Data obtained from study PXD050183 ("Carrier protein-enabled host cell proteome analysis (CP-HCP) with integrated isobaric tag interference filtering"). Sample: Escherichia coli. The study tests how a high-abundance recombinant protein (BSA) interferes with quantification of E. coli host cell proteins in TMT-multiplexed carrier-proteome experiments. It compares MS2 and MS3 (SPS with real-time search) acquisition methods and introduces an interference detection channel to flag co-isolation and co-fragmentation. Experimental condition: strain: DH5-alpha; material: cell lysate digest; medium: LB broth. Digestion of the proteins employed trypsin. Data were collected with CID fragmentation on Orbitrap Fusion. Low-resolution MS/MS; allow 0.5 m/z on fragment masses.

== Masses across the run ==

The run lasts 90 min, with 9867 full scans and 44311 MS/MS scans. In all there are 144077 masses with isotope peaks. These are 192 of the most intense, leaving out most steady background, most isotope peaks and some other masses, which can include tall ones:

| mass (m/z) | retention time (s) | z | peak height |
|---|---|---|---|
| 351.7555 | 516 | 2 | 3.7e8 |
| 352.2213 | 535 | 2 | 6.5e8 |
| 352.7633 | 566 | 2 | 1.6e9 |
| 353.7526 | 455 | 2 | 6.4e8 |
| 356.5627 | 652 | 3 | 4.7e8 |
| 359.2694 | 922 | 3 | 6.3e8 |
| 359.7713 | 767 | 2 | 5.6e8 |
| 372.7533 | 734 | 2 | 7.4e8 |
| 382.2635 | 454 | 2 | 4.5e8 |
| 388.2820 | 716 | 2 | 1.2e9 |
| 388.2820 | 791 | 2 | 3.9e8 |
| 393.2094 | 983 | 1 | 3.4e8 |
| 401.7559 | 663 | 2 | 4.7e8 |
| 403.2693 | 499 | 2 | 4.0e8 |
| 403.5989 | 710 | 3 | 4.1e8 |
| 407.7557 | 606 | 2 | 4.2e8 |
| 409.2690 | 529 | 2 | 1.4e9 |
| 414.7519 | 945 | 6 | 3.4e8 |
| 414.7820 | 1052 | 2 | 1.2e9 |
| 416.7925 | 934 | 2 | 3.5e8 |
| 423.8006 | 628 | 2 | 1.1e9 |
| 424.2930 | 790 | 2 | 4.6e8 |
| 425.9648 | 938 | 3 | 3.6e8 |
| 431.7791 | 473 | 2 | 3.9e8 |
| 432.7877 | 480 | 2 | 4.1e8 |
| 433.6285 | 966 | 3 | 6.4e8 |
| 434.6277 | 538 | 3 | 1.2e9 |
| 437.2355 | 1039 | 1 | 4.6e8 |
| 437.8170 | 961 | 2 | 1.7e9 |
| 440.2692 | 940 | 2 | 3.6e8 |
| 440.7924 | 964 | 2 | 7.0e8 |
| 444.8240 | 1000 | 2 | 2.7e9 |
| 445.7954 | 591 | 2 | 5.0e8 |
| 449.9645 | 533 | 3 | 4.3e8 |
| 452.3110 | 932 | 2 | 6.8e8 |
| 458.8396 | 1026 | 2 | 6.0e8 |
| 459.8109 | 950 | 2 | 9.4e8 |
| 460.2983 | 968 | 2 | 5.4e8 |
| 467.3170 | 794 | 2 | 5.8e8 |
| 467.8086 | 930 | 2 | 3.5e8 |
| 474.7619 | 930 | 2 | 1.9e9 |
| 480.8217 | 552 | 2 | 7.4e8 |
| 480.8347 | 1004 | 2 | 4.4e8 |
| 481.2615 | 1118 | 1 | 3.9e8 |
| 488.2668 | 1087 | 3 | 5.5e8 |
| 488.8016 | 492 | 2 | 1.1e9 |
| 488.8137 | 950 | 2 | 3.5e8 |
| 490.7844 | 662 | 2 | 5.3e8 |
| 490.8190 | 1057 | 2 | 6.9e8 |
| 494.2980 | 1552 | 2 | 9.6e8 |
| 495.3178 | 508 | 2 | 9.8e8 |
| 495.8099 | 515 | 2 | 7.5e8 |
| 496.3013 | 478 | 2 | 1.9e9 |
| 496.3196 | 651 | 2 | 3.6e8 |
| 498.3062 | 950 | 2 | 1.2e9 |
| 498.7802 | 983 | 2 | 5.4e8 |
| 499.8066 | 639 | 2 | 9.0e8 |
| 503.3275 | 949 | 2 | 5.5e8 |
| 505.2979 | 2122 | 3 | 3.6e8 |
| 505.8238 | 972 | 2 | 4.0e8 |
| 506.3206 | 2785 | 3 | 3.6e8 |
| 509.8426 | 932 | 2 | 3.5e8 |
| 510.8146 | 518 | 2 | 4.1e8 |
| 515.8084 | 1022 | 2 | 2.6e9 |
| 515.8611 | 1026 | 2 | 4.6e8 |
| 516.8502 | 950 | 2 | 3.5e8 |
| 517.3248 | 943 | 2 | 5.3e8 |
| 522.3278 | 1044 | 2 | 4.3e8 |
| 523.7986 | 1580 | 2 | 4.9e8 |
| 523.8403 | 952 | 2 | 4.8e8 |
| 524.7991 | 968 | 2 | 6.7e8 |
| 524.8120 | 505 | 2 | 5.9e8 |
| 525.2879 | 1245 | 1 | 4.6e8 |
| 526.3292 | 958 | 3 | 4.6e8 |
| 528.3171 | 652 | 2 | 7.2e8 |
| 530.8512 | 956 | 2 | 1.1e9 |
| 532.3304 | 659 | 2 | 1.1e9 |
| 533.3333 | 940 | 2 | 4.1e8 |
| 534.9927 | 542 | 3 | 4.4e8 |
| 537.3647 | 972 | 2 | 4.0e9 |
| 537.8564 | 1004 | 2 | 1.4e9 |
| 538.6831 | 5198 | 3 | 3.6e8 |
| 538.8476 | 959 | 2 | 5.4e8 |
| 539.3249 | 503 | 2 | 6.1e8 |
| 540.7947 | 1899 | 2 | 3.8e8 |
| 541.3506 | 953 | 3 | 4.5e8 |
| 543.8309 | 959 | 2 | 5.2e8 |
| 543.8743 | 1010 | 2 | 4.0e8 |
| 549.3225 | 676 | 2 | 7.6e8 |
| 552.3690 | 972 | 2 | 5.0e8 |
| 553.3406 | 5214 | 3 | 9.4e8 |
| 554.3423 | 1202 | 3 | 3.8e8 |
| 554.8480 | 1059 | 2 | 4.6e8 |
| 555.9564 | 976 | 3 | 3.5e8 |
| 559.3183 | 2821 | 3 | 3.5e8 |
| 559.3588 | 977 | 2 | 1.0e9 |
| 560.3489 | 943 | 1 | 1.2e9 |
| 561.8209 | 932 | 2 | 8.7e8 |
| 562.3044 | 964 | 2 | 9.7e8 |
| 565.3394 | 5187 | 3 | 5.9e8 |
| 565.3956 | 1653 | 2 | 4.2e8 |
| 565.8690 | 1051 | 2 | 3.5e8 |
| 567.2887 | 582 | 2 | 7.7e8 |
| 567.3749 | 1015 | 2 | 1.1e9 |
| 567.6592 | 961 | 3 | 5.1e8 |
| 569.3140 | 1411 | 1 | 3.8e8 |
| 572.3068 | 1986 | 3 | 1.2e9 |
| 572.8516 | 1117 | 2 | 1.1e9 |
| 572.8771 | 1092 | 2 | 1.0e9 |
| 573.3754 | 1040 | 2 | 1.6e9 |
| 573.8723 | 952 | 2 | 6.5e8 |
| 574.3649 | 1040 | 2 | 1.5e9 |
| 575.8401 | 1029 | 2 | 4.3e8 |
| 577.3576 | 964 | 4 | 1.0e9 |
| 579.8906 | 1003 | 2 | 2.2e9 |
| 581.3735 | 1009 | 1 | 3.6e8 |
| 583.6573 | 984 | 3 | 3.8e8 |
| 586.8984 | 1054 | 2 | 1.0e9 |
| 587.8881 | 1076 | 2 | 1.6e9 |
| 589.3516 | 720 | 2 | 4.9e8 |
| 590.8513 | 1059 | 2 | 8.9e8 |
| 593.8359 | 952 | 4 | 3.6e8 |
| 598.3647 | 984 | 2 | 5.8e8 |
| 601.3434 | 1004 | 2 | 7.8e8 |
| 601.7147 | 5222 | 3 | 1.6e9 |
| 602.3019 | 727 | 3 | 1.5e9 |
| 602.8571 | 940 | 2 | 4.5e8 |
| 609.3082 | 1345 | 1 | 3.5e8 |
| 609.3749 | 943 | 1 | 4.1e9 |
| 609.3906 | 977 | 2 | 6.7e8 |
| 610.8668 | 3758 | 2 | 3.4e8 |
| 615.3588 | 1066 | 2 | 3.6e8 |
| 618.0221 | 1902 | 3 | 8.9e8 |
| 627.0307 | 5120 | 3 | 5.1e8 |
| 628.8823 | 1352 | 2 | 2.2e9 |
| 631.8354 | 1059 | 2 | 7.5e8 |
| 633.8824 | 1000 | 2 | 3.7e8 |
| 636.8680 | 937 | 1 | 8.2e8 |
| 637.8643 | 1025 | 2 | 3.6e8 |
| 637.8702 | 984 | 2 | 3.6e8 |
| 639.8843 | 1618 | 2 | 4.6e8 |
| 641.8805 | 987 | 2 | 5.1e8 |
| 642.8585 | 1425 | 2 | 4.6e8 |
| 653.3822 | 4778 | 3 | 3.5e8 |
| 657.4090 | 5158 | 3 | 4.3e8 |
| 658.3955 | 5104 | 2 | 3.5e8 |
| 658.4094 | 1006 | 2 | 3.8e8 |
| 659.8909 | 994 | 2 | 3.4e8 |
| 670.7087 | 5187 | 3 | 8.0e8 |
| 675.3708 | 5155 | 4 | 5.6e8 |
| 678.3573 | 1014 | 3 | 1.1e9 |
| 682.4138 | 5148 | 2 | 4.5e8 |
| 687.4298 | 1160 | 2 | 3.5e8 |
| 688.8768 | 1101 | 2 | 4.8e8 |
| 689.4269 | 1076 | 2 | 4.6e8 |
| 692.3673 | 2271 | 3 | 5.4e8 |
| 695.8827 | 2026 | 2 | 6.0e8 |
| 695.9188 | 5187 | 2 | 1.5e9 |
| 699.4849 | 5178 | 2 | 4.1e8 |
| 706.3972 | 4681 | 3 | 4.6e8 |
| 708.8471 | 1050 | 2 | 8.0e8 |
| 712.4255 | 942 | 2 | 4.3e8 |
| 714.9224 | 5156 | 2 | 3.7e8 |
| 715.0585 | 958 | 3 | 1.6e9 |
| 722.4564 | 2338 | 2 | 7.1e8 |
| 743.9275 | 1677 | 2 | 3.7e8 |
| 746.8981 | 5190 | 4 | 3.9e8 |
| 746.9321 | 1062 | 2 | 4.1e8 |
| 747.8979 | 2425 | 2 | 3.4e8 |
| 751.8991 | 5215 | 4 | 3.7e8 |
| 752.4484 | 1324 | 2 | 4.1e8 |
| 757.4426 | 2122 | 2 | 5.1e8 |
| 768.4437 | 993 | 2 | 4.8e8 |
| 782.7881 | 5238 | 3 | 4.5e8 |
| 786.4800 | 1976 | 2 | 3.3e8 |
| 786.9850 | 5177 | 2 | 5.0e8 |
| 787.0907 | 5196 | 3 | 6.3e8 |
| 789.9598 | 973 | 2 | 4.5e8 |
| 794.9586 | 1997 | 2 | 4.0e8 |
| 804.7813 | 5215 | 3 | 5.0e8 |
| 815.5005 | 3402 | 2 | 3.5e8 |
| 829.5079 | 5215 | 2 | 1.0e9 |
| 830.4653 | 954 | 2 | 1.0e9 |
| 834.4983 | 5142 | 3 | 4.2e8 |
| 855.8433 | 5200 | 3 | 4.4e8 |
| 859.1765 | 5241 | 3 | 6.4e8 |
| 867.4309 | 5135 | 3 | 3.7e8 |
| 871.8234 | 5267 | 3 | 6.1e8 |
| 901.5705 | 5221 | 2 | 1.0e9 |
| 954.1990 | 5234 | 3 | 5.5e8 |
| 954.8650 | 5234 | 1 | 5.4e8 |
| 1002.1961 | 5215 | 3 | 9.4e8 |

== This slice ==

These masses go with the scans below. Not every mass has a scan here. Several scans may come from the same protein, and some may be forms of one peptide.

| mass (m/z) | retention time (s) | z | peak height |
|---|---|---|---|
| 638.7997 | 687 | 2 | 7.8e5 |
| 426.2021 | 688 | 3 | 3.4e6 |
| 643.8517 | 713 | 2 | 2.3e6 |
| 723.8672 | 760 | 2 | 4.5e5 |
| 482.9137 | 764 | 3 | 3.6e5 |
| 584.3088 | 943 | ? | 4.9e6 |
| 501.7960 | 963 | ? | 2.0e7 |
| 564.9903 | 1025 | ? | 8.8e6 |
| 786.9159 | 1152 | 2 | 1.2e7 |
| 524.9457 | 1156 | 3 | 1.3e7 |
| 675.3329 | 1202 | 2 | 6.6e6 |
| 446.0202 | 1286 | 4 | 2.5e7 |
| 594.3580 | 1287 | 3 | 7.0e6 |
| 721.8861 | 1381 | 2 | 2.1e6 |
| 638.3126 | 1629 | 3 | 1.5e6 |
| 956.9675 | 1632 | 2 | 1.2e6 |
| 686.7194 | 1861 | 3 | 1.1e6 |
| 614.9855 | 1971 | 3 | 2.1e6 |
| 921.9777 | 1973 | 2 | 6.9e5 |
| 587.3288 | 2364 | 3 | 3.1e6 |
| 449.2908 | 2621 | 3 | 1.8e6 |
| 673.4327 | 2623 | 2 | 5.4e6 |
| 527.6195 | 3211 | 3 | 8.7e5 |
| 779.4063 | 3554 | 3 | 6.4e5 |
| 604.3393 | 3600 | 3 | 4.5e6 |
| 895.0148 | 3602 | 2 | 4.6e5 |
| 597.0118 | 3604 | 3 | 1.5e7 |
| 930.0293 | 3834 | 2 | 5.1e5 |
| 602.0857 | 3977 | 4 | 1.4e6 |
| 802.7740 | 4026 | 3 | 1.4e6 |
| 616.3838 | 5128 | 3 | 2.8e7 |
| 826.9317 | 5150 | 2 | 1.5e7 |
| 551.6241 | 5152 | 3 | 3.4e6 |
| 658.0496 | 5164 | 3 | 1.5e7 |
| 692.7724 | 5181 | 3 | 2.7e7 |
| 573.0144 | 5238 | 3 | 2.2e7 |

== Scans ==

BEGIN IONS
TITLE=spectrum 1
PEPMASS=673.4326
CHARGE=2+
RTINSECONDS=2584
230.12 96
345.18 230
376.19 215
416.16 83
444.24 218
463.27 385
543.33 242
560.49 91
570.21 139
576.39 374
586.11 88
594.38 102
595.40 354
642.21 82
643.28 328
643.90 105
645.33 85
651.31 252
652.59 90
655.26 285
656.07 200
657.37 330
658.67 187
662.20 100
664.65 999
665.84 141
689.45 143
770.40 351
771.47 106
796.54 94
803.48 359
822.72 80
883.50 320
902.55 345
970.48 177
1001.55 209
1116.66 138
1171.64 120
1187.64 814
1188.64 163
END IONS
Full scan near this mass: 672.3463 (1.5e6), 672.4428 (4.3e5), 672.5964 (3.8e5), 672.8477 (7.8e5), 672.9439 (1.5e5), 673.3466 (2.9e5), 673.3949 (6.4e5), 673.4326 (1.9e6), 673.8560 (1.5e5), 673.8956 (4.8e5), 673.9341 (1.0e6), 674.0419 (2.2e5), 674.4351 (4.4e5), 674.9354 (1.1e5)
Putative peptide: [TMT6plex]-DVVNLISK[TMT6plex] - high
Marked peaks: 376.19 y1 | 463.27 y2 | 576.39 y3 | 689.45 y4 | 803.48 y5 | 902.55 y6 | 1001.55 y7 | 345.18 b1 | 444.24 b2 | 543.33 b3 | 657.37 b4 | 770.40 b5 | 883.50 b6 | 970.48 b7 | 416.16 a2 | 664.65 precursor-H2O²⁺ | 771.47 b5 iso1

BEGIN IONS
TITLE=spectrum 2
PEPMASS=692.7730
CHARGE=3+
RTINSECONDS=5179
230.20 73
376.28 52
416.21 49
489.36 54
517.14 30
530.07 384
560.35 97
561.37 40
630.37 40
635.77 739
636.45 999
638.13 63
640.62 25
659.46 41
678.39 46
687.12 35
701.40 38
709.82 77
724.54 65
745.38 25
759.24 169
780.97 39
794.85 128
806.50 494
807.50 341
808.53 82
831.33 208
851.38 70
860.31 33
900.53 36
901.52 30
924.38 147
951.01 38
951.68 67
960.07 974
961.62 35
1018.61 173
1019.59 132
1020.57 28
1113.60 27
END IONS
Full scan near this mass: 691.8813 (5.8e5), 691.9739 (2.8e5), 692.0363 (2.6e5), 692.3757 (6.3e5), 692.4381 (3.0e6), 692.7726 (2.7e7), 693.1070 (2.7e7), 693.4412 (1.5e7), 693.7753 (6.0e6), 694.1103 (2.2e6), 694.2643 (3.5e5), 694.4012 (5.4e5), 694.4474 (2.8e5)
Putative peptide: [TMT6plex]-WTLAK[TMT6plex]PDFVALK[TMT6plex] - high
Marked peaks: 376.28 y1 | 489.36 y2 | 560.35 y3 | 659.46 y4 | 806.50 y5 | 1018.61 y7 | 780.97 y10²⁺ | 831.33 y11²⁺ | 416.21 b1 | 517.14 b2 | 630.37 b3 | 701.40 b4 | 530.07 b5²⁺ | 635.77 b7²⁺ | 759.24 b9²⁺ | 794.85 b10²⁺ | 561.37 y3 iso1 | 1019.59 y7 iso1

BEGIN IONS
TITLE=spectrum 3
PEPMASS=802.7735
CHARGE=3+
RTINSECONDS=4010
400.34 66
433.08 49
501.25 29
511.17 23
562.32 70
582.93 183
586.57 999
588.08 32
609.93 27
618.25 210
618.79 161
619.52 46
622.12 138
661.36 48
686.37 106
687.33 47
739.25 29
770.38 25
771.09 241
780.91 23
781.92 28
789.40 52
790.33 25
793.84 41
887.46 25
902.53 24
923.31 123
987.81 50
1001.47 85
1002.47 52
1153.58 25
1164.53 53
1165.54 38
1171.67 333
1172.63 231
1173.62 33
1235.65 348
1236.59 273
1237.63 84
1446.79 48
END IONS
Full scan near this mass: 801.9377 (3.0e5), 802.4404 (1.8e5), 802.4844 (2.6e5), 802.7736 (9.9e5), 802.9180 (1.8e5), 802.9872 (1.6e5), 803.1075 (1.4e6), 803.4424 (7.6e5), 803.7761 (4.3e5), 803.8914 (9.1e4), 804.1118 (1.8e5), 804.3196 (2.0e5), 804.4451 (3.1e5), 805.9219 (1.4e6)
Putative peptide: [TMT6plex]-LNSAAISDYAPN[Deamidated]GLQVEGK[TMT6plex] - fairly high
Marked peaks: 562.32 y3 | 661.36 y4 | 789.40 y5 | 902.53 y6 | 1171.67 y9 | 586.57 y9²⁺ | 622.12 y10²⁺ | 686.37 b5 | 1001.47 b8 | 501.25 b8²⁺ | 1164.53 b9 | 582.93 b9²⁺ | 1235.65 b10 | 618.25 b10²⁺ | 1153.58 y9-H2O | 887.46 y15-H2O²⁺ | 687.33 b5 iso1 | 790.33 y5 iso1 | 1002.47 b8 iso1 | 1165.54 b9 iso1 | 1172.63 y9 iso1 | 1236.59 b10 iso1

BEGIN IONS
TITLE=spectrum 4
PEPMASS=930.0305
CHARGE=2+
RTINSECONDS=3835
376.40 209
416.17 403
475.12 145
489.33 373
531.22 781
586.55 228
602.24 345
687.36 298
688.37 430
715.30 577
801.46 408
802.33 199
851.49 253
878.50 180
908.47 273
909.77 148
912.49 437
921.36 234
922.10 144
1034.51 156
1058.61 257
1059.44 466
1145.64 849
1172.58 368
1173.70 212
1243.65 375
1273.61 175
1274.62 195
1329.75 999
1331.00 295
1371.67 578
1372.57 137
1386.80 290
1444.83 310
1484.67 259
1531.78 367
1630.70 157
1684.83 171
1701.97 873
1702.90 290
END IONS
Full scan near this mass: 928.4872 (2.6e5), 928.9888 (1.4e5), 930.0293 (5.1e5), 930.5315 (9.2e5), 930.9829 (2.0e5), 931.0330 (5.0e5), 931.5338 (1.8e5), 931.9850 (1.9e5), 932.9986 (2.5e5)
Putative peptide: [TMT6plex]-VTGVTASQALLDEAVR - low
Marked peaks: 1172.58 y11 | 1273.61 y12 | 715.30 y14²⁺ | 586.55 b4 | 687.36 b5 | 1684.83 b15 | 921.36 precursor-H2O²⁺ | 1173.70 y11 iso1

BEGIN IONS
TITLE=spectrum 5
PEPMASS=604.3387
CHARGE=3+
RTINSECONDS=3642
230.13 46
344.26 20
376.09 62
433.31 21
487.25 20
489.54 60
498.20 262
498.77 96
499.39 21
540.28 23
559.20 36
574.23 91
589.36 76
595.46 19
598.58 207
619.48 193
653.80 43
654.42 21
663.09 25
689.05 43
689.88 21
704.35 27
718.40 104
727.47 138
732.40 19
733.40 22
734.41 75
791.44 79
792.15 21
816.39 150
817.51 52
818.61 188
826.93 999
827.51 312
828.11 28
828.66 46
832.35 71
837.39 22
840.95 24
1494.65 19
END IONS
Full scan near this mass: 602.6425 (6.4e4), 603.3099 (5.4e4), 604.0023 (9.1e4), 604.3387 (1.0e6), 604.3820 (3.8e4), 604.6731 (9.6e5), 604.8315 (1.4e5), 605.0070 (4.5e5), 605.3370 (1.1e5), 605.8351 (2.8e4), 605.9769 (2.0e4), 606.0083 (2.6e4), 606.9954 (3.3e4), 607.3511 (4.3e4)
Putative peptide: unassigned

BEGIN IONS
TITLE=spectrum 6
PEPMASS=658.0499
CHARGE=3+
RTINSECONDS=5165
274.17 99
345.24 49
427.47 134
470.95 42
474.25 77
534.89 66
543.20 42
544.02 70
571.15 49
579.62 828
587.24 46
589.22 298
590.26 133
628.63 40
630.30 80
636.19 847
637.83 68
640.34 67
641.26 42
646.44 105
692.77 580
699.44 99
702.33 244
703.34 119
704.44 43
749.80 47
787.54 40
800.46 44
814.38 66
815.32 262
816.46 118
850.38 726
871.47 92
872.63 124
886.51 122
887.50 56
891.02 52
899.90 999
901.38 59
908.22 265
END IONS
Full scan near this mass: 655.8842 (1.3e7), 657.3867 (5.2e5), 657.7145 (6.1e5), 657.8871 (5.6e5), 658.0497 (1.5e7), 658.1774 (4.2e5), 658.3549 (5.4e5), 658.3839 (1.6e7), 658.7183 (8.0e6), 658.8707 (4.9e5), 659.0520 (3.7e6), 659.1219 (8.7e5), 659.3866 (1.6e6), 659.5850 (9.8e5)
Putative peptide: [TMT6plex]-IVTGVTASQALLDEAVR - high
Marked peaks: 274.17 y2 | 345.24 y3 | 474.25 y4 | 589.22 y5 | 702.33 y6 | 886.51 y8 | 637.83 y12²⁺ | 699.44 b5 | 800.46 b6 | 871.47 b7 | 544.02 b9²⁺ | 579.62 b10²⁺ | 636.19 b11²⁺ | 692.77 b12²⁺ | 814.38 b14²⁺ | 850.38 b15²⁺ | 899.90 b16²⁺ | 571.15 y5-H2O | 470.95 b8-H2O²⁺ | 534.89 b9-H2O²⁺ | 815.32 y16²⁺ or y7 | 590.26 y5 iso1 | 703.34 y6 iso1 | 887.50 y8 iso1

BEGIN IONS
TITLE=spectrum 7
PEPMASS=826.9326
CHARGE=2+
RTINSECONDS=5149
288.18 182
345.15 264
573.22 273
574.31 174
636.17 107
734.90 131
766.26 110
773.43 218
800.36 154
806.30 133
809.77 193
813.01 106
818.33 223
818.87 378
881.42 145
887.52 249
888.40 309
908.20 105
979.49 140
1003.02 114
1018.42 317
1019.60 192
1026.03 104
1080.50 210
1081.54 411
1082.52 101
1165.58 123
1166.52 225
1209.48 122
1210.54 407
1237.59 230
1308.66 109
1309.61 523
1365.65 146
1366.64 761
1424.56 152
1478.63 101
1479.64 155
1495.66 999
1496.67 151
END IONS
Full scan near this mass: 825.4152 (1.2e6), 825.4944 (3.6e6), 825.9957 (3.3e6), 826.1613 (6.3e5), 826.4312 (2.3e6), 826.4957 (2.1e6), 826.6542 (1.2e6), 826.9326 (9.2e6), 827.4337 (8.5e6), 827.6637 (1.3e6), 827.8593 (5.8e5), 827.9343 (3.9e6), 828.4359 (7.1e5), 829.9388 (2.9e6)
Putative peptide: [TMT6plex]-DVESLNMFAELR - high
Marked peaks: 288.18 y2 | 766.26 y6 | 1080.50 y9 | 1209.48 y10 | 1308.66 y11 | 345.15 b1 | 573.22 b3 | 773.43 b5 | 887.52 b6 | 1018.42 b7 | 1165.58 b8 | 1365.65 b10 | 1478.63 b11 | 818.87 precursor-NH3²⁺ | 1019.60 b7 iso1

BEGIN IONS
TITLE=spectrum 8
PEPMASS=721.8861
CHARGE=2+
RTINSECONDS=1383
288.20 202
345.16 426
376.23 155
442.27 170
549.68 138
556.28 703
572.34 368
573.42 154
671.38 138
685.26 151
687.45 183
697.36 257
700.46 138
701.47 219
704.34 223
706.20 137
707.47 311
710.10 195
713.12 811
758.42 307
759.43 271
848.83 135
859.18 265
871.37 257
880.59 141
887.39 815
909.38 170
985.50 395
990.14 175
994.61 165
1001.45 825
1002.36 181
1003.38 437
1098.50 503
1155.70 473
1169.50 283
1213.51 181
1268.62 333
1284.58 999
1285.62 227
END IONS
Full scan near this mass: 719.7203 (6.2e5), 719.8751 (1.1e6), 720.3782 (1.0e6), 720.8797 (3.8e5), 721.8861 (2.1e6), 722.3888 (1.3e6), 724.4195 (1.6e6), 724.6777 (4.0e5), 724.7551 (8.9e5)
Putative peptide: [TMT6plex]-DLNWENPAVR - high
Marked peaks: 442.27 y4 | 556.28 y5 | 685.26 y6 | 871.37 y7 | 985.50 y8 | 1098.50 y9 | 549.68 y9²⁺ | 572.34 b3 | 758.42 b4 | 887.39 b5 | 1001.45 b6 | 1169.50 b8 | 1268.62 b9 | 345.16 y3 or b1 | 713.12 precursor-H2O²⁺ | 573.42 b3 iso1 | 1002.36 b6 iso1

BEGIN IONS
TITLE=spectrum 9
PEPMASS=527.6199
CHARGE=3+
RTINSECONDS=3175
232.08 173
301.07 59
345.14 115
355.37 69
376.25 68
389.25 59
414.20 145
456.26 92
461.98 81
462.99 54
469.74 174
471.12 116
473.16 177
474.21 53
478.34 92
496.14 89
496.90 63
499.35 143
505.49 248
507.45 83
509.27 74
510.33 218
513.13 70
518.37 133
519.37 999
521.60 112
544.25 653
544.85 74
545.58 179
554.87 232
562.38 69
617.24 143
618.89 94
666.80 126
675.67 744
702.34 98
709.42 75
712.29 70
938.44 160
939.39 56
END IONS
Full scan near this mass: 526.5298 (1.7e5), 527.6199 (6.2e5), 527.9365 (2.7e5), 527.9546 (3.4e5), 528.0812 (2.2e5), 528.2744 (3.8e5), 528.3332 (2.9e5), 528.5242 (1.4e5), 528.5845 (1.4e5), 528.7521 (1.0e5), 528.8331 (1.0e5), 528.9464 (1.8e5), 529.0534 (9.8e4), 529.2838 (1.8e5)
Putative peptide: [TMT6plex]-FNAFGDGVAQLGR - high
Marked peaks: 232.08 y2 | 345.14 y3 | 473.16 y4 | 544.25 y5 | 562.38 b3 | 709.42 b4 | 938.44 b7 | 469.74 b7²⁺ | 519.37 b8²⁺ | 554.87 b9²⁺ | 618.89 b10²⁺ | 675.67 b11²⁺ | 456.26 y4-NH3 | 510.33 y10²⁺ or b8-H2O²⁺ | 545.58 y11²⁺ or b9-H2O²⁺ | 521.60 precursor-H2O³⁺ | 939.39 b7 iso1

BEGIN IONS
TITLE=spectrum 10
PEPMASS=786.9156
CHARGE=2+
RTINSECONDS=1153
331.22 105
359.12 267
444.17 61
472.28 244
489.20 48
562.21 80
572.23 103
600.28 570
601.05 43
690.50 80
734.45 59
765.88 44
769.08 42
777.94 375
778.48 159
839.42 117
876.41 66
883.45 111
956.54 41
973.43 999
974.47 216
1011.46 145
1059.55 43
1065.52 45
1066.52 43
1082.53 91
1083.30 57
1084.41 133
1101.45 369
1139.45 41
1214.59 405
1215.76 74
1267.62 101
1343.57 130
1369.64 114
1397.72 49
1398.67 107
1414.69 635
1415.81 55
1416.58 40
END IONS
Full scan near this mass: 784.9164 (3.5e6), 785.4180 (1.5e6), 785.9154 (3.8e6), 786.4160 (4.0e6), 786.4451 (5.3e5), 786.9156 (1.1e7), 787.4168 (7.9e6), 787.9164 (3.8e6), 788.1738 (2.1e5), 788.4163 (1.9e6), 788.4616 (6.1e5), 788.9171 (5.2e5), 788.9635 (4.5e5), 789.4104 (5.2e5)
Putative peptide: [TMT6plex]-EIQPWQAGQMR - high
Marked peaks: 562.21 y5 | 690.50 y6 | 876.41 y7 | 973.43 y8 | 1101.45 y9 | 1214.59 y10 | 359.12 b1 | 472.28 b2 | 600.28 b3 | 883.45 b5 | 1011.46 b6 | 1082.53 b7 | 1139.45 b8 | 1267.62 b9 | 1398.67 b10 | 956.54 y8-NH3 | 1084.41 y9-NH3 | 1065.52 b7-NH3 | 331.22 a1 | 444.17 a2 | 572.23 a3 | 777.94 precursor-H2O²⁺ | 974.47 y8 iso1 | 1215.76 y10 iso1

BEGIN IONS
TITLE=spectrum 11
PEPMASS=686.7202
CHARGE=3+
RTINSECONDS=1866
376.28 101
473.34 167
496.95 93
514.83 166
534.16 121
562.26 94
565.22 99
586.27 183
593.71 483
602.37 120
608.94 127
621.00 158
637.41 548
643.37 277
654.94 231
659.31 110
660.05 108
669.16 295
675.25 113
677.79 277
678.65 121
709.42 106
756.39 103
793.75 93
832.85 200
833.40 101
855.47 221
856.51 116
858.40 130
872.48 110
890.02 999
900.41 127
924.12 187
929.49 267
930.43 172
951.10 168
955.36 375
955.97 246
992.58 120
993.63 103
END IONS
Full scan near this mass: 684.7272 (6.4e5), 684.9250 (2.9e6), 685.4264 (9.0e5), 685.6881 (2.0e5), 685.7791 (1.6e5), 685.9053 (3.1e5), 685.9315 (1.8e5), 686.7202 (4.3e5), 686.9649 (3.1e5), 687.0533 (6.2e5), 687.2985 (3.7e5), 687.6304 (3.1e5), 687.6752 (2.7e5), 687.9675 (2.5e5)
Putative peptide: [TMT6plex]-GADAVIVHHGYFWK[TMT6plex] - high
Marked peaks: 376.28 y1 | 562.26 y2 | 709.42 y3 | 872.48 y4 | 929.49 y5 | 602.37 y7²⁺ | 793.75 y11²⁺ | 473.34 b3 | 643.37 b5 | 756.39 b6 | 855.47 b7 | 992.58 b8 | 496.95 b8²⁺ | 593.71 b10²⁺ | 856.51 b7 iso1 | 930.43 y5 iso1

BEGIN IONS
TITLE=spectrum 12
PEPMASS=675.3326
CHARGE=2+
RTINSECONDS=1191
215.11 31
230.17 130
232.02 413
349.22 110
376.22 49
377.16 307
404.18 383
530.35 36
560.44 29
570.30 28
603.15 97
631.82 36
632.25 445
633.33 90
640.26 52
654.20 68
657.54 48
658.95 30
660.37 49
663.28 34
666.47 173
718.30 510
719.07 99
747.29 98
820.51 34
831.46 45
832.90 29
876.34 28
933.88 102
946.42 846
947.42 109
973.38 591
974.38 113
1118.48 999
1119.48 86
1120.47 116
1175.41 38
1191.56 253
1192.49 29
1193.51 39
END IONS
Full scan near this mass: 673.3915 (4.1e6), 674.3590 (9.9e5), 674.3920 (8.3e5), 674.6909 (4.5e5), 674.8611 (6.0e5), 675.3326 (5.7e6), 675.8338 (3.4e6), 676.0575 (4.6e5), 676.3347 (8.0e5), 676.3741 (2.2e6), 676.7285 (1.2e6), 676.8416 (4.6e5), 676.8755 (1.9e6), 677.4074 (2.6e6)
Putative peptide: [TMT6plex]-FPEDLDGDGR - high
Marked peaks: 232.02 y2 | 404.18 y4 | 632.25 y6 | 747.29 y7 | 876.34 y8 | 973.38 y9 | 377.16 b1 | 603.15 b3 | 718.30 b4 | 831.46 b5 | 946.42 b6 | 1118.48 b8 | 1175.41 b9 | 215.11 y2-NH3 | 349.22 a1 | 666.47 precursor-H2O²⁺ | 633.33 y6 iso1 | 947.42 b6 iso1 | 974.38 y9 iso1 | 1119.48 b8 iso1

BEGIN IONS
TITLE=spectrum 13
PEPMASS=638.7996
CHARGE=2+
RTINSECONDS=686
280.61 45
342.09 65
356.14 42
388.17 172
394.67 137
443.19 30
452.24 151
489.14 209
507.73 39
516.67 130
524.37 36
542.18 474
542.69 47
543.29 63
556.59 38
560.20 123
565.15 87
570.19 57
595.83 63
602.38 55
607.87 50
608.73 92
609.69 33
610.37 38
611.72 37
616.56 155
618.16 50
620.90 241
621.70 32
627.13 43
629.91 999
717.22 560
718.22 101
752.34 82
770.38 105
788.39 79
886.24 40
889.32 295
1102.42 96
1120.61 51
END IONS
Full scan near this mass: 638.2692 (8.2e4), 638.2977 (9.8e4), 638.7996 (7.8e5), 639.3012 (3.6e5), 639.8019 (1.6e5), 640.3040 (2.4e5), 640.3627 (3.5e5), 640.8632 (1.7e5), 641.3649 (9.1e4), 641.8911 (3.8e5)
Putative peptide: FPEDLDGDGRR - high
Marked peaks: 388.17 y3 | 560.20 y5 | 280.61 y5²⁺ | 788.39 y7 | 394.67 y7²⁺ | 452.24 y8²⁺ | 516.67 y9²⁺ | 565.15 y10²⁺ | 489.14 b4 | 602.38 b5 | 717.22 b6 | 889.32 b8 | 1102.42 b10 | 542.18 y5-H2O | 770.38 y7-H2O | 443.19 y8-H2O²⁺ | 507.73 y9-H2O²⁺ | 356.14 b3-H2O | 629.91 precursor-H2O²⁺ | 718.22 b6 iso1

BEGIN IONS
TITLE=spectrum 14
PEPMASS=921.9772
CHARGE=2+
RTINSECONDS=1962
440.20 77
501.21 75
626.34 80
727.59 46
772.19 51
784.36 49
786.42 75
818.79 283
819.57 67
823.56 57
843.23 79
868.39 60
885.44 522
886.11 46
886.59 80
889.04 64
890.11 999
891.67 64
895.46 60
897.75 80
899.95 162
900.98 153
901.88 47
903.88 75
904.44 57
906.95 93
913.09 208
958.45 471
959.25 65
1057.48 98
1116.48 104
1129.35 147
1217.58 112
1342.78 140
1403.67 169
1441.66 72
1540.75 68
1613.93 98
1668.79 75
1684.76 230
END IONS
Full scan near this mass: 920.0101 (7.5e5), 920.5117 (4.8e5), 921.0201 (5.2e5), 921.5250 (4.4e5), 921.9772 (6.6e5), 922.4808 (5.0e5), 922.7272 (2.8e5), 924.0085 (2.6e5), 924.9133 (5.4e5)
Putative peptide: [TMT6plex]-PLWC[Carbamidomethyl]GDTGPEVVQR - high
Marked peaks: 501.21 y4 | 784.36 y7 | 885.44 y8 | 1057.48 y10 | 1217.58 y11 | 1403.67 y12 | 440.20 b2 | 626.34 b3 | 786.42 b4 | 958.45 b6 | 1116.48 b8 | 1342.78 b10 | 1441.66 b11 | 1540.75 b12 | 1668.79 b13 | 868.39 y8-NH3 | 913.09 precursor-H2O²⁺ | 959.25 b6 iso1

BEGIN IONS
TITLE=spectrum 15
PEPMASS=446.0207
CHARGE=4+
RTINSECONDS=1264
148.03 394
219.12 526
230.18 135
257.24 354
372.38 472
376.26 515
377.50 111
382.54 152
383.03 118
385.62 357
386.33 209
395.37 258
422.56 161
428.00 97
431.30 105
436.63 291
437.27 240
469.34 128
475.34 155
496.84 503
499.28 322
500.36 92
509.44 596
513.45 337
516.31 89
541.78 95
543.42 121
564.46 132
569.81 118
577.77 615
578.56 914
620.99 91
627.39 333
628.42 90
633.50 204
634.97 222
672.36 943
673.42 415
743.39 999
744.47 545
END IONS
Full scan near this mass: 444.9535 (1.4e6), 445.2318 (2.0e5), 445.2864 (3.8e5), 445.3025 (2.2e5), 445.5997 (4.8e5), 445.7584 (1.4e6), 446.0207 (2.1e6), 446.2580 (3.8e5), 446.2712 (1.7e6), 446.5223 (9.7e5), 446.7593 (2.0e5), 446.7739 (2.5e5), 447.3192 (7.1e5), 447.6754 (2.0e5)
Putative peptide: [TMT6plex]-GVIQHLDYLHK[TMT6plex] - high
Marked peaks: 376.26 y1 | 513.45 y2 | 257.24 y2²⁺ | 395.37 y4²⁺ | 509.44 y6²⁺ | 577.77 y7²⁺ | 385.62 y7³⁺ | 386.33 b2 | 627.39 b4 | 382.54 b5²⁺ | 496.84 b7²⁺ | 578.56 b8²⁺ | 634.97 b9²⁺ | 499.28 b3 or y10³⁺ | 628.42 b4 iso1

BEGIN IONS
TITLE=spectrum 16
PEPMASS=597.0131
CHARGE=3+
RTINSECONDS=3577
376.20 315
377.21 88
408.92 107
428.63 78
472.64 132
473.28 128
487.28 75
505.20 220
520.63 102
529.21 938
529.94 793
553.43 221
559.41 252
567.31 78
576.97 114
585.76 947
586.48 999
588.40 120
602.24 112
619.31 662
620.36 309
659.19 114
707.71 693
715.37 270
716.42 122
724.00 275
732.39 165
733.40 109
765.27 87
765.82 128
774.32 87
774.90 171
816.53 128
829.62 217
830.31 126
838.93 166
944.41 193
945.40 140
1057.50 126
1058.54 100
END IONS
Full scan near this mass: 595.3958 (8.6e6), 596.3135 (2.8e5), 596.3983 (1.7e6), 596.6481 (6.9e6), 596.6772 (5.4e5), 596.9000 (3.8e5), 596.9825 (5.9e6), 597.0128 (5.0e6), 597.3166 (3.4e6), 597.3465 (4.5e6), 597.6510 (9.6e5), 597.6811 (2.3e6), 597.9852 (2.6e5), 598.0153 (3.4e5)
Putative peptide: [TMT6plex]-NTELEQLINEK[TMT6plex] - high
Marked peaks: 376.20 y1 | 505.20 y2 | 619.31 y3 | 732.39 y4 | 408.92 b5²⁺ | 944.41 b6 | 472.64 b6²⁺ | 1057.50 b7 | 529.21 b7²⁺ | 585.76 b8²⁺ | 707.71 b10²⁺ | 602.24 y3-NH3 | 715.37 y4-NH3 | 576.97 b8-H2O²⁺ | 377.21 y1 iso1 | 620.36 y3 iso1 | 716.42 y4-NH3 iso1 | 945.40 b6 iso1 | 1058.54 b7 iso1

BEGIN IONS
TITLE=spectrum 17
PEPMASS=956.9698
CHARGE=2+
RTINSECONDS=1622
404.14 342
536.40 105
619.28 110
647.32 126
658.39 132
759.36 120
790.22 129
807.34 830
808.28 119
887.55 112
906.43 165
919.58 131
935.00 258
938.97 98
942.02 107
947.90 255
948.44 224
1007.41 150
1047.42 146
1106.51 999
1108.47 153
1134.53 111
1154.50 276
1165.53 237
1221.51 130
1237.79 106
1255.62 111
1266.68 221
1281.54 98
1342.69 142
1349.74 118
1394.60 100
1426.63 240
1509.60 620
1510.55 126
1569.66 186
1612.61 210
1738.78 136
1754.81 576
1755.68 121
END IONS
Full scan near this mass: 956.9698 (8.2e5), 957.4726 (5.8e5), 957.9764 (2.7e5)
Putative peptide: [TMT6plex]-AWC[Carbamidomethyl]TGGGQSFIDSAAR - high
Marked peaks: 404.14 y4 | 1108.47 y11 | 1165.53 y12 | 1266.68 y13 | 1426.63 y14 | 1612.61 y15 | 807.34 y15²⁺ | 647.32 b3 | 919.58 b7 | 1047.42 b8 | 1134.53 b9 | 1281.54 b10 | 1394.60 b11 | 1509.60 b12 | 1738.78 b15 | 619.28 a3 | 1106.51 a9 | 947.90 precursor-H2O²⁺ | 1510.55 b12 iso1

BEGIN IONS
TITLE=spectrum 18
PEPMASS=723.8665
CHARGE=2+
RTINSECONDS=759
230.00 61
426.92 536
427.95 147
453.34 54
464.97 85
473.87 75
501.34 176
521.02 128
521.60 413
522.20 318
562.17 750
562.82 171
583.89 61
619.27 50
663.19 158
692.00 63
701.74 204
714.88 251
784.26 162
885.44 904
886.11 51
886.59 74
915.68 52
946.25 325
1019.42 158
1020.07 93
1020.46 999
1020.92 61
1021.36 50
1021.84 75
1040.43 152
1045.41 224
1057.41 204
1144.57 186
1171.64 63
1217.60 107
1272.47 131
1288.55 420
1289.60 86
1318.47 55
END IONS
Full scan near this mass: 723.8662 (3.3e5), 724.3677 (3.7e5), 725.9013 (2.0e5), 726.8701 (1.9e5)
Compared with scan 14, the neutral mass is about 396.22 Da lighter. Shared peaks include that scan's y4, y7, y8 and y10. Shifted by that mass: that scan's b6 to 562.17 (b3 here), b10 to 946.25 (b7 here), b11 to 1045.41 (b8 here), b12 to 1144.57 (b9 here), b13 to 1272.47 (b10 here).
Putative peptide: [TMT6plex]-C[Carbamidomethyl]GDTGPEVVQR - high
Marked peaks: 501.34 y4 | 784.26 y7 | 885.44 y8 | 1057.41 y10 | 562.17 b3 | 663.19 b4 | 946.25 b7 | 1045.41 b8 | 1144.57 b9 | 1272.47 b10 | 1040.43 y10-NH3 | 714.88 precursor-H2O²⁺

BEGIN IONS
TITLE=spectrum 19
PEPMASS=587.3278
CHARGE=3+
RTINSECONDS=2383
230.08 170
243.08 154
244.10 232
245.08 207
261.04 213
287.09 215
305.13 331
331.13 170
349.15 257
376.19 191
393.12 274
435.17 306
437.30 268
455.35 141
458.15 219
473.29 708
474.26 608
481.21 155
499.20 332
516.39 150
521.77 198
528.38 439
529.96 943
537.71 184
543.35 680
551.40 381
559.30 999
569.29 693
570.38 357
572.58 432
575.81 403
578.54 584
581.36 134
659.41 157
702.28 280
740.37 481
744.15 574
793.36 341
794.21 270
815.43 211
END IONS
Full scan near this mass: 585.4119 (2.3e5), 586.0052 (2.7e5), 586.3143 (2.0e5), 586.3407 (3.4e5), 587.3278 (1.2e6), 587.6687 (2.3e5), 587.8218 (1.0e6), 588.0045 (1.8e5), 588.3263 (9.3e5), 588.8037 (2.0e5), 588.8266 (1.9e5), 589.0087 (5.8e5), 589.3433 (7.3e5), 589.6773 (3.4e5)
Relative to scan 6, the neutral mass is about 212.17 Da lighter. The peaks in common include that scan's y6. Shifted by that mass, divided by the ion's charge: scan 6's b7 to 659.41 (b5 here), b10²⁺ to 473.29 (b8²⁺ here), b11²⁺ to 529.96 (b9²⁺ here), b15²⁺ to 744.15 (b13²⁺ here), b16²⁺ to 793.36 (b14²⁺ here).
Putative peptide: [TMT6plex]-TGVTASQALLDEAVR - medium
Marked peaks: 702.28 y6 | 815.43 y7 | 551.40 y10²⁺ | 331.13 b1 | 659.41 b5 | 473.29 b8²⁺ | 529.96 b9²⁺ | 744.15 b13²⁺ | 793.36 b14²⁺ | 581.36 precursor-H2O³⁺

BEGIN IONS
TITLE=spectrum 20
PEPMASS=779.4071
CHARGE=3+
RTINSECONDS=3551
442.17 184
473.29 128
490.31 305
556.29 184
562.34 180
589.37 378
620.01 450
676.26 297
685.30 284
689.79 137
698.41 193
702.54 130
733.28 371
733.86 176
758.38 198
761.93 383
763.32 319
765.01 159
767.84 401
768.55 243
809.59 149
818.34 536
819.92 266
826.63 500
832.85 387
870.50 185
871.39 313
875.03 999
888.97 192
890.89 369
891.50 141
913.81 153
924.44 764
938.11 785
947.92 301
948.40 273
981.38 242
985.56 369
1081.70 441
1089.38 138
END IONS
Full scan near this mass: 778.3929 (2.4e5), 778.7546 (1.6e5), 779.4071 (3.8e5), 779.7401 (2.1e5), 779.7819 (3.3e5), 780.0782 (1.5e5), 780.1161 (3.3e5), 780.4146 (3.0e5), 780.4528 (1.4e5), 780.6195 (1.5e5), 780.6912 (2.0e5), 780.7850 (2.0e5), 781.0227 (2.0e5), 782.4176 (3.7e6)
Compared with scan 8, the neutral mass is about 893.44 Da heavier. Shared peaks include that scan's y4, y5, y6 and y7.
Putative peptide: [TMT6plex]-HLFAPEQADLNWENPAVR - high
Marked peaks: 442.17 y4 | 556.29 y5 | 685.30 y6 | 871.39 y7 | 819.92 y14²⁺ | 698.41 b4 | 924.44 b6 | 562.34 b8²⁺ | 620.01 b9²⁺ | 676.26 b10²⁺ | 733.28 b11²⁺ | 826.63 b12²⁺ | 890.89 b13²⁺ | 947.92 b14²⁺ | 1081.70 b17²⁺ | 985.56 y8 or y17²⁺

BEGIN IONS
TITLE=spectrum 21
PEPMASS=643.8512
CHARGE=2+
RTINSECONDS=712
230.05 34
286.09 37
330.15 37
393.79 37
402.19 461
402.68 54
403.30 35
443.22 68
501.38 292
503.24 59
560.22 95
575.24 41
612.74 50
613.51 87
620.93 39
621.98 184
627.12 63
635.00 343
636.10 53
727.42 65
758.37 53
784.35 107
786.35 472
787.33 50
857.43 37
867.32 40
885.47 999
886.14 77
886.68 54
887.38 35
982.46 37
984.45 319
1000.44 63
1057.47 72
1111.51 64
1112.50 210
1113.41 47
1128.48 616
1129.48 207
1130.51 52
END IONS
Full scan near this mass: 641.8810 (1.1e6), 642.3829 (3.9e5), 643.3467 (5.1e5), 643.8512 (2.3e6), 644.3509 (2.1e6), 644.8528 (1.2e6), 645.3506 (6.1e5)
Against scan 18, the neutral mass is about 160.03 Da lighter. The peaks in common include that scan's y4, y7 and y8. Moved by the same mass: that scan's b4 to 503.24 (b3 here), b7 to 786.35 (b6 here), b9 to 984.45 (b8 here), b10 to 1112.50 (b9 here).
Putative peptide: [TMT6plex]-GDTGPEVVQR - high
Marked peaks: 501.38 y4 | 727.42 y6 | 784.35 y7 | 885.47 y8 | 443.22 y8²⁺ | 1000.44 y9 | 503.24 b3 | 560.22 b4 | 786.35 b6 | 984.45 b8 | 1112.50 b9 | 286.09 y2-NH3 | 982.46 y9-H2O | 758.37 a6 | 857.43 a7 | 402.19 y3 or b2 | 635.00 precursor-H2O²⁺ | 787.33 b6 iso1 | 1113.41 b9 iso1

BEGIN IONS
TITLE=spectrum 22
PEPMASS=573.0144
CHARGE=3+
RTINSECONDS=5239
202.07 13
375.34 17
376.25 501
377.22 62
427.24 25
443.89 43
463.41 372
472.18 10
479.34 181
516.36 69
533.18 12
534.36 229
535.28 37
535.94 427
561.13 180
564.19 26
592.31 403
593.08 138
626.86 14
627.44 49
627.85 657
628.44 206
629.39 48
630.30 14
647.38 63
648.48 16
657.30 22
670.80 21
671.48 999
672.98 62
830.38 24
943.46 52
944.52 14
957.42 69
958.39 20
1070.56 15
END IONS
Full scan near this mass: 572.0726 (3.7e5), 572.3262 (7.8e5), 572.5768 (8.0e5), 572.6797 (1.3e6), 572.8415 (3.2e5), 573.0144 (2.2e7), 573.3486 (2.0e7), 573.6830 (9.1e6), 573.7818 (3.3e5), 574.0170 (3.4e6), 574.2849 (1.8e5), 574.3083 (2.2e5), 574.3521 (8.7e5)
Putative peptide: [TMT6plex]-DADELLAILASK[TMT6plex] - high
Marked peaks: 376.25 y1 | 463.41 y2 | 534.36 y3 | 647.38 y4 | 443.89 b6²⁺ | 957.42 b7 | 479.34 b7²⁺ | 1070.56 b8 | 535.94 b8²⁺ | 592.31 b9²⁺ | 627.85 b10²⁺ | 671.48 b11²⁺ | 516.36 y3-H2O | 377.22 y1 iso1 | 535.28 y3 iso1 | 648.48 y4 iso1 | 958.39 b7 iso1

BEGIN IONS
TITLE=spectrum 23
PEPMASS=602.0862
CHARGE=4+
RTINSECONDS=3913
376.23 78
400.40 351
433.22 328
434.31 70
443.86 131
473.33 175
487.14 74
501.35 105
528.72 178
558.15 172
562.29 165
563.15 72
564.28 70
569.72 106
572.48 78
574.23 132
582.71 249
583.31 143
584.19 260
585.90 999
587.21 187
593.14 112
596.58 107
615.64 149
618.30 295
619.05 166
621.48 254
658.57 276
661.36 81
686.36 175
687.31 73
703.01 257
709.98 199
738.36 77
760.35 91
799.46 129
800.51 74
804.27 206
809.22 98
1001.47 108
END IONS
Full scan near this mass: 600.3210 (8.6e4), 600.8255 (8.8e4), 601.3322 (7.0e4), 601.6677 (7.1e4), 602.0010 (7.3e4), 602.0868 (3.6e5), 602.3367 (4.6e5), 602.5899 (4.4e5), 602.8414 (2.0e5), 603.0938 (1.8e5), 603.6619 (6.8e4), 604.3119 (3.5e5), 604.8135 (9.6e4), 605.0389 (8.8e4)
Relative to scan 3, this peptide measures about 0.98 Da lighter. The peaks in common include scan 3's b5, b8, b9²⁺, b10²⁺, y3 and y4.
Putative peptide: [TMT6plex]-LNSAAISDYAPNGLQVEGK[TMT6plex] - high
Marked peaks: 376.23 y1 | 433.22 y2 | 562.29 y3 | 661.36 y4 | 585.90 y9²⁺ | 621.48 y10²⁺ | 703.01 y11²⁺ | 760.35 y12²⁺ | 686.36 b5 | 799.46 b6 | 400.40 b6²⁺ | 1001.47 b8 | 582.71 b9²⁺ | 618.30 b10²⁺ | 809.22 b14²⁺ | 434.31 y2 iso1 | 563.15 y3 iso1 | 687.31 b5 iso1 | 800.51 b6 iso1

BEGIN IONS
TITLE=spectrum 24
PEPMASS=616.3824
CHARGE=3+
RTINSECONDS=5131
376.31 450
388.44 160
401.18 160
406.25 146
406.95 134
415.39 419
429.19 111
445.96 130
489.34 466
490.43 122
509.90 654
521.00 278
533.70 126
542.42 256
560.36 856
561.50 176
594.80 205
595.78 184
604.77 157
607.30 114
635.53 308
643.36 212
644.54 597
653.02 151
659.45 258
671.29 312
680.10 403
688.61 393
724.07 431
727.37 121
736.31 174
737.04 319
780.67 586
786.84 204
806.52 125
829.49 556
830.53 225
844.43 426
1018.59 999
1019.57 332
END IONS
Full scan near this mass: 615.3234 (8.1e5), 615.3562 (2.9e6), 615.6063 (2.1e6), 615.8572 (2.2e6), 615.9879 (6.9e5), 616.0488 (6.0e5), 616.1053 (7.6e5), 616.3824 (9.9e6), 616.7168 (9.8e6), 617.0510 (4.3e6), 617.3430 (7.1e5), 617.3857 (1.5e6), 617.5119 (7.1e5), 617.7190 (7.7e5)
Relative to scan 2, this peptide measures about 229.17 Da lighter. Shared peaks include that scan's y1, y2, y3, y4, y5, y7 and y10²⁺. Moved by the same mass, divided by the ion's charge: scan 2's b3 to 401.18, b5²⁺ to 415.39, b9²⁺ to 644.54, b10²⁺ to 680.10.
Putative peptide: WTLAK[TMT6plex]PDFVALK[TMT6plex] - high
Marked peaks: 376.31 y1 | 489.34 y2 | 560.36 y3 | 659.45 y4 | 806.52 y5 | 1018.59 y7 | 509.90 y7²⁺ | 688.61 y8²⁺ | 724.07 y9²⁺ | 780.67 y10²⁺ | 401.18 b3 | 829.49 b5 | 415.39 b5²⁺ | 594.80 b8²⁺ | 644.54 b9²⁺ | 680.10 b10²⁺ | 736.31 b11²⁺ | 542.42 y3-H2O | 635.53 b9-H2O²⁺ | 727.37 b11-H2O²⁺ | 521.00 y10³⁺ or b7²⁺ | 490.43 y2 iso1 | 561.50 y3 iso1 | 830.53 b5 iso1 | 1019.57 y7 iso1

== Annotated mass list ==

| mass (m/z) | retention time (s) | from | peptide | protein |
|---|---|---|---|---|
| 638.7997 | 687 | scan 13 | FPEDLDGDGRR | treC |
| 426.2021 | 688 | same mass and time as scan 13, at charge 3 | FPEDLDGDGRR | treC |
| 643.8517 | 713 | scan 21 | [TMT6plex]-GDTGPEVVQR | ybgI |
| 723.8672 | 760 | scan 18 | [TMT6plex]-C[Carbamidomethyl]GDTGPEVVQR | ybgI |
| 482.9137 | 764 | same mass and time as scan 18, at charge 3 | [TMT6plex]-C[Carbamidomethyl]GDTGPEVVQR | ybgI |
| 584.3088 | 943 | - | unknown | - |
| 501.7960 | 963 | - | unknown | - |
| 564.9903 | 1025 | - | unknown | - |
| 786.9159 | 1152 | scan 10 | [TMT6plex]-EIQPWQAGQMR | treC |
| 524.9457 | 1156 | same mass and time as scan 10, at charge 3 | [TMT6plex]-EIQPWQAGQMR | treC |
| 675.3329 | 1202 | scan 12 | [TMT6plex]-FPEDLDGDGR | treC |
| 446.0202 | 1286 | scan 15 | [TMT6plex]-GVIQHLDYLHK[TMT6plex] | treC |
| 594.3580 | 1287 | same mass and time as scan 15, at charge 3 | [TMT6plex]-GVIQHLDYLHK[TMT6plex] | treC |
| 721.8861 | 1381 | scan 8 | [TMT6plex]-DLNWENPAVR | treC |
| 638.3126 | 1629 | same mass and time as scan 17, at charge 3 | [TMT6plex]-AWC[Carbamidomethyl]TGGGQSFIDSAAR | ybgI |
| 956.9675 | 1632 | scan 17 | [TMT6plex]-AWC[Carbamidomethyl]TGGGQSFIDSAAR | ybgI |
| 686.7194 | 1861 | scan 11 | [TMT6plex]-GADAVIVHHGYFWK[TMT6plex] | ybgI |
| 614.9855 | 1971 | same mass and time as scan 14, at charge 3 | [TMT6plex]-PLWC[Carbamidomethyl]GDTGPEVVQR | ybgI |
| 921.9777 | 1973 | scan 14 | [TMT6plex]-PLWC[Carbamidomethyl]GDTGPEVVQR | ybgI |
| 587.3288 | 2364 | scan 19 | [TMT6plex]-TGVTASQALLDEAVR (uncertain) | ybgI, if the peptide is right |
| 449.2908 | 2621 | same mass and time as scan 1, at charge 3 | [TMT6plex]-DVVNLISK[TMT6plex] | treC |
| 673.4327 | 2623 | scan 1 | [TMT6plex]-DVVNLISK[TMT6plex] | treC |
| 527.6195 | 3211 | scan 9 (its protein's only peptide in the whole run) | [TMT6plex]-FNAFGDGVAQLGR | ybhC (rests on one peptide) |
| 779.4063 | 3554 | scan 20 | [TMT6plex]-HLFAPEQADLNWENPAVR | treC |
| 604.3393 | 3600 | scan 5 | unknown | - |
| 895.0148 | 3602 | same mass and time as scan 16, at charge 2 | [TMT6plex]-NTELEQLINEK[TMT6plex] | ybgI |
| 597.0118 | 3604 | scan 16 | [TMT6plex]-NTELEQLINEK[TMT6plex] | ybgI |
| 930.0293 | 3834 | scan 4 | [TMT6plex]-VTGVTASQALLDEAVR (uncertain) | ybgI, if the peptide is right |
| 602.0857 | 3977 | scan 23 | [TMT6plex]-LNSAAISDYAPNGLQVEGK[TMT6plex] | ybgI |
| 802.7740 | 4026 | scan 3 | [TMT6plex]-LNSAAISDYAPN[Deamidated]GLQVEGK[TMT6plex] | ybgI |
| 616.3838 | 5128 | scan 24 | WTLAK[TMT6plex]PDFVALK[TMT6plex] | treC |
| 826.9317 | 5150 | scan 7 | [TMT6plex]-DVESLNMFAELR | treC |
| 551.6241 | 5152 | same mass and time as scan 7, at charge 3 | [TMT6plex]-DVESLNMFAELR | treC |
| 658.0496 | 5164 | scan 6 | [TMT6plex]-IVTGVTASQALLDEAVR | ybgI |
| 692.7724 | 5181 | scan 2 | [TMT6plex]-WTLAK[TMT6plex]PDFVALK[TMT6plex] | treC |
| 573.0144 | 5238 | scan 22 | [TMT6plex]-DADELLAILASK[TMT6plex] | treC |

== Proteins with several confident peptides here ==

- Scans 1, 2, 7, 8, 10, 12, 13, 15, 20, 22 and 24: 10 peptides of Trehalose-6-phosphate hydrolase (treC, P28904). These scans cover residues 34-44, 162-179, 200-207, 211-221, 290-301, 381-392, 397-408 and 508-518 of its 551 residues.
- Scans 3, 6, 11, 14, 16, 17, 18, 21 and 23: 8 peptides of GTP cyclohydrolase 1 type 2 homolog (ybgI, P0AFP8). These scans cover residues 3-32, 38-54, 56-69, 154-167 and 169-184 of its 247 residues. Scans 4 and 19 may belong here too.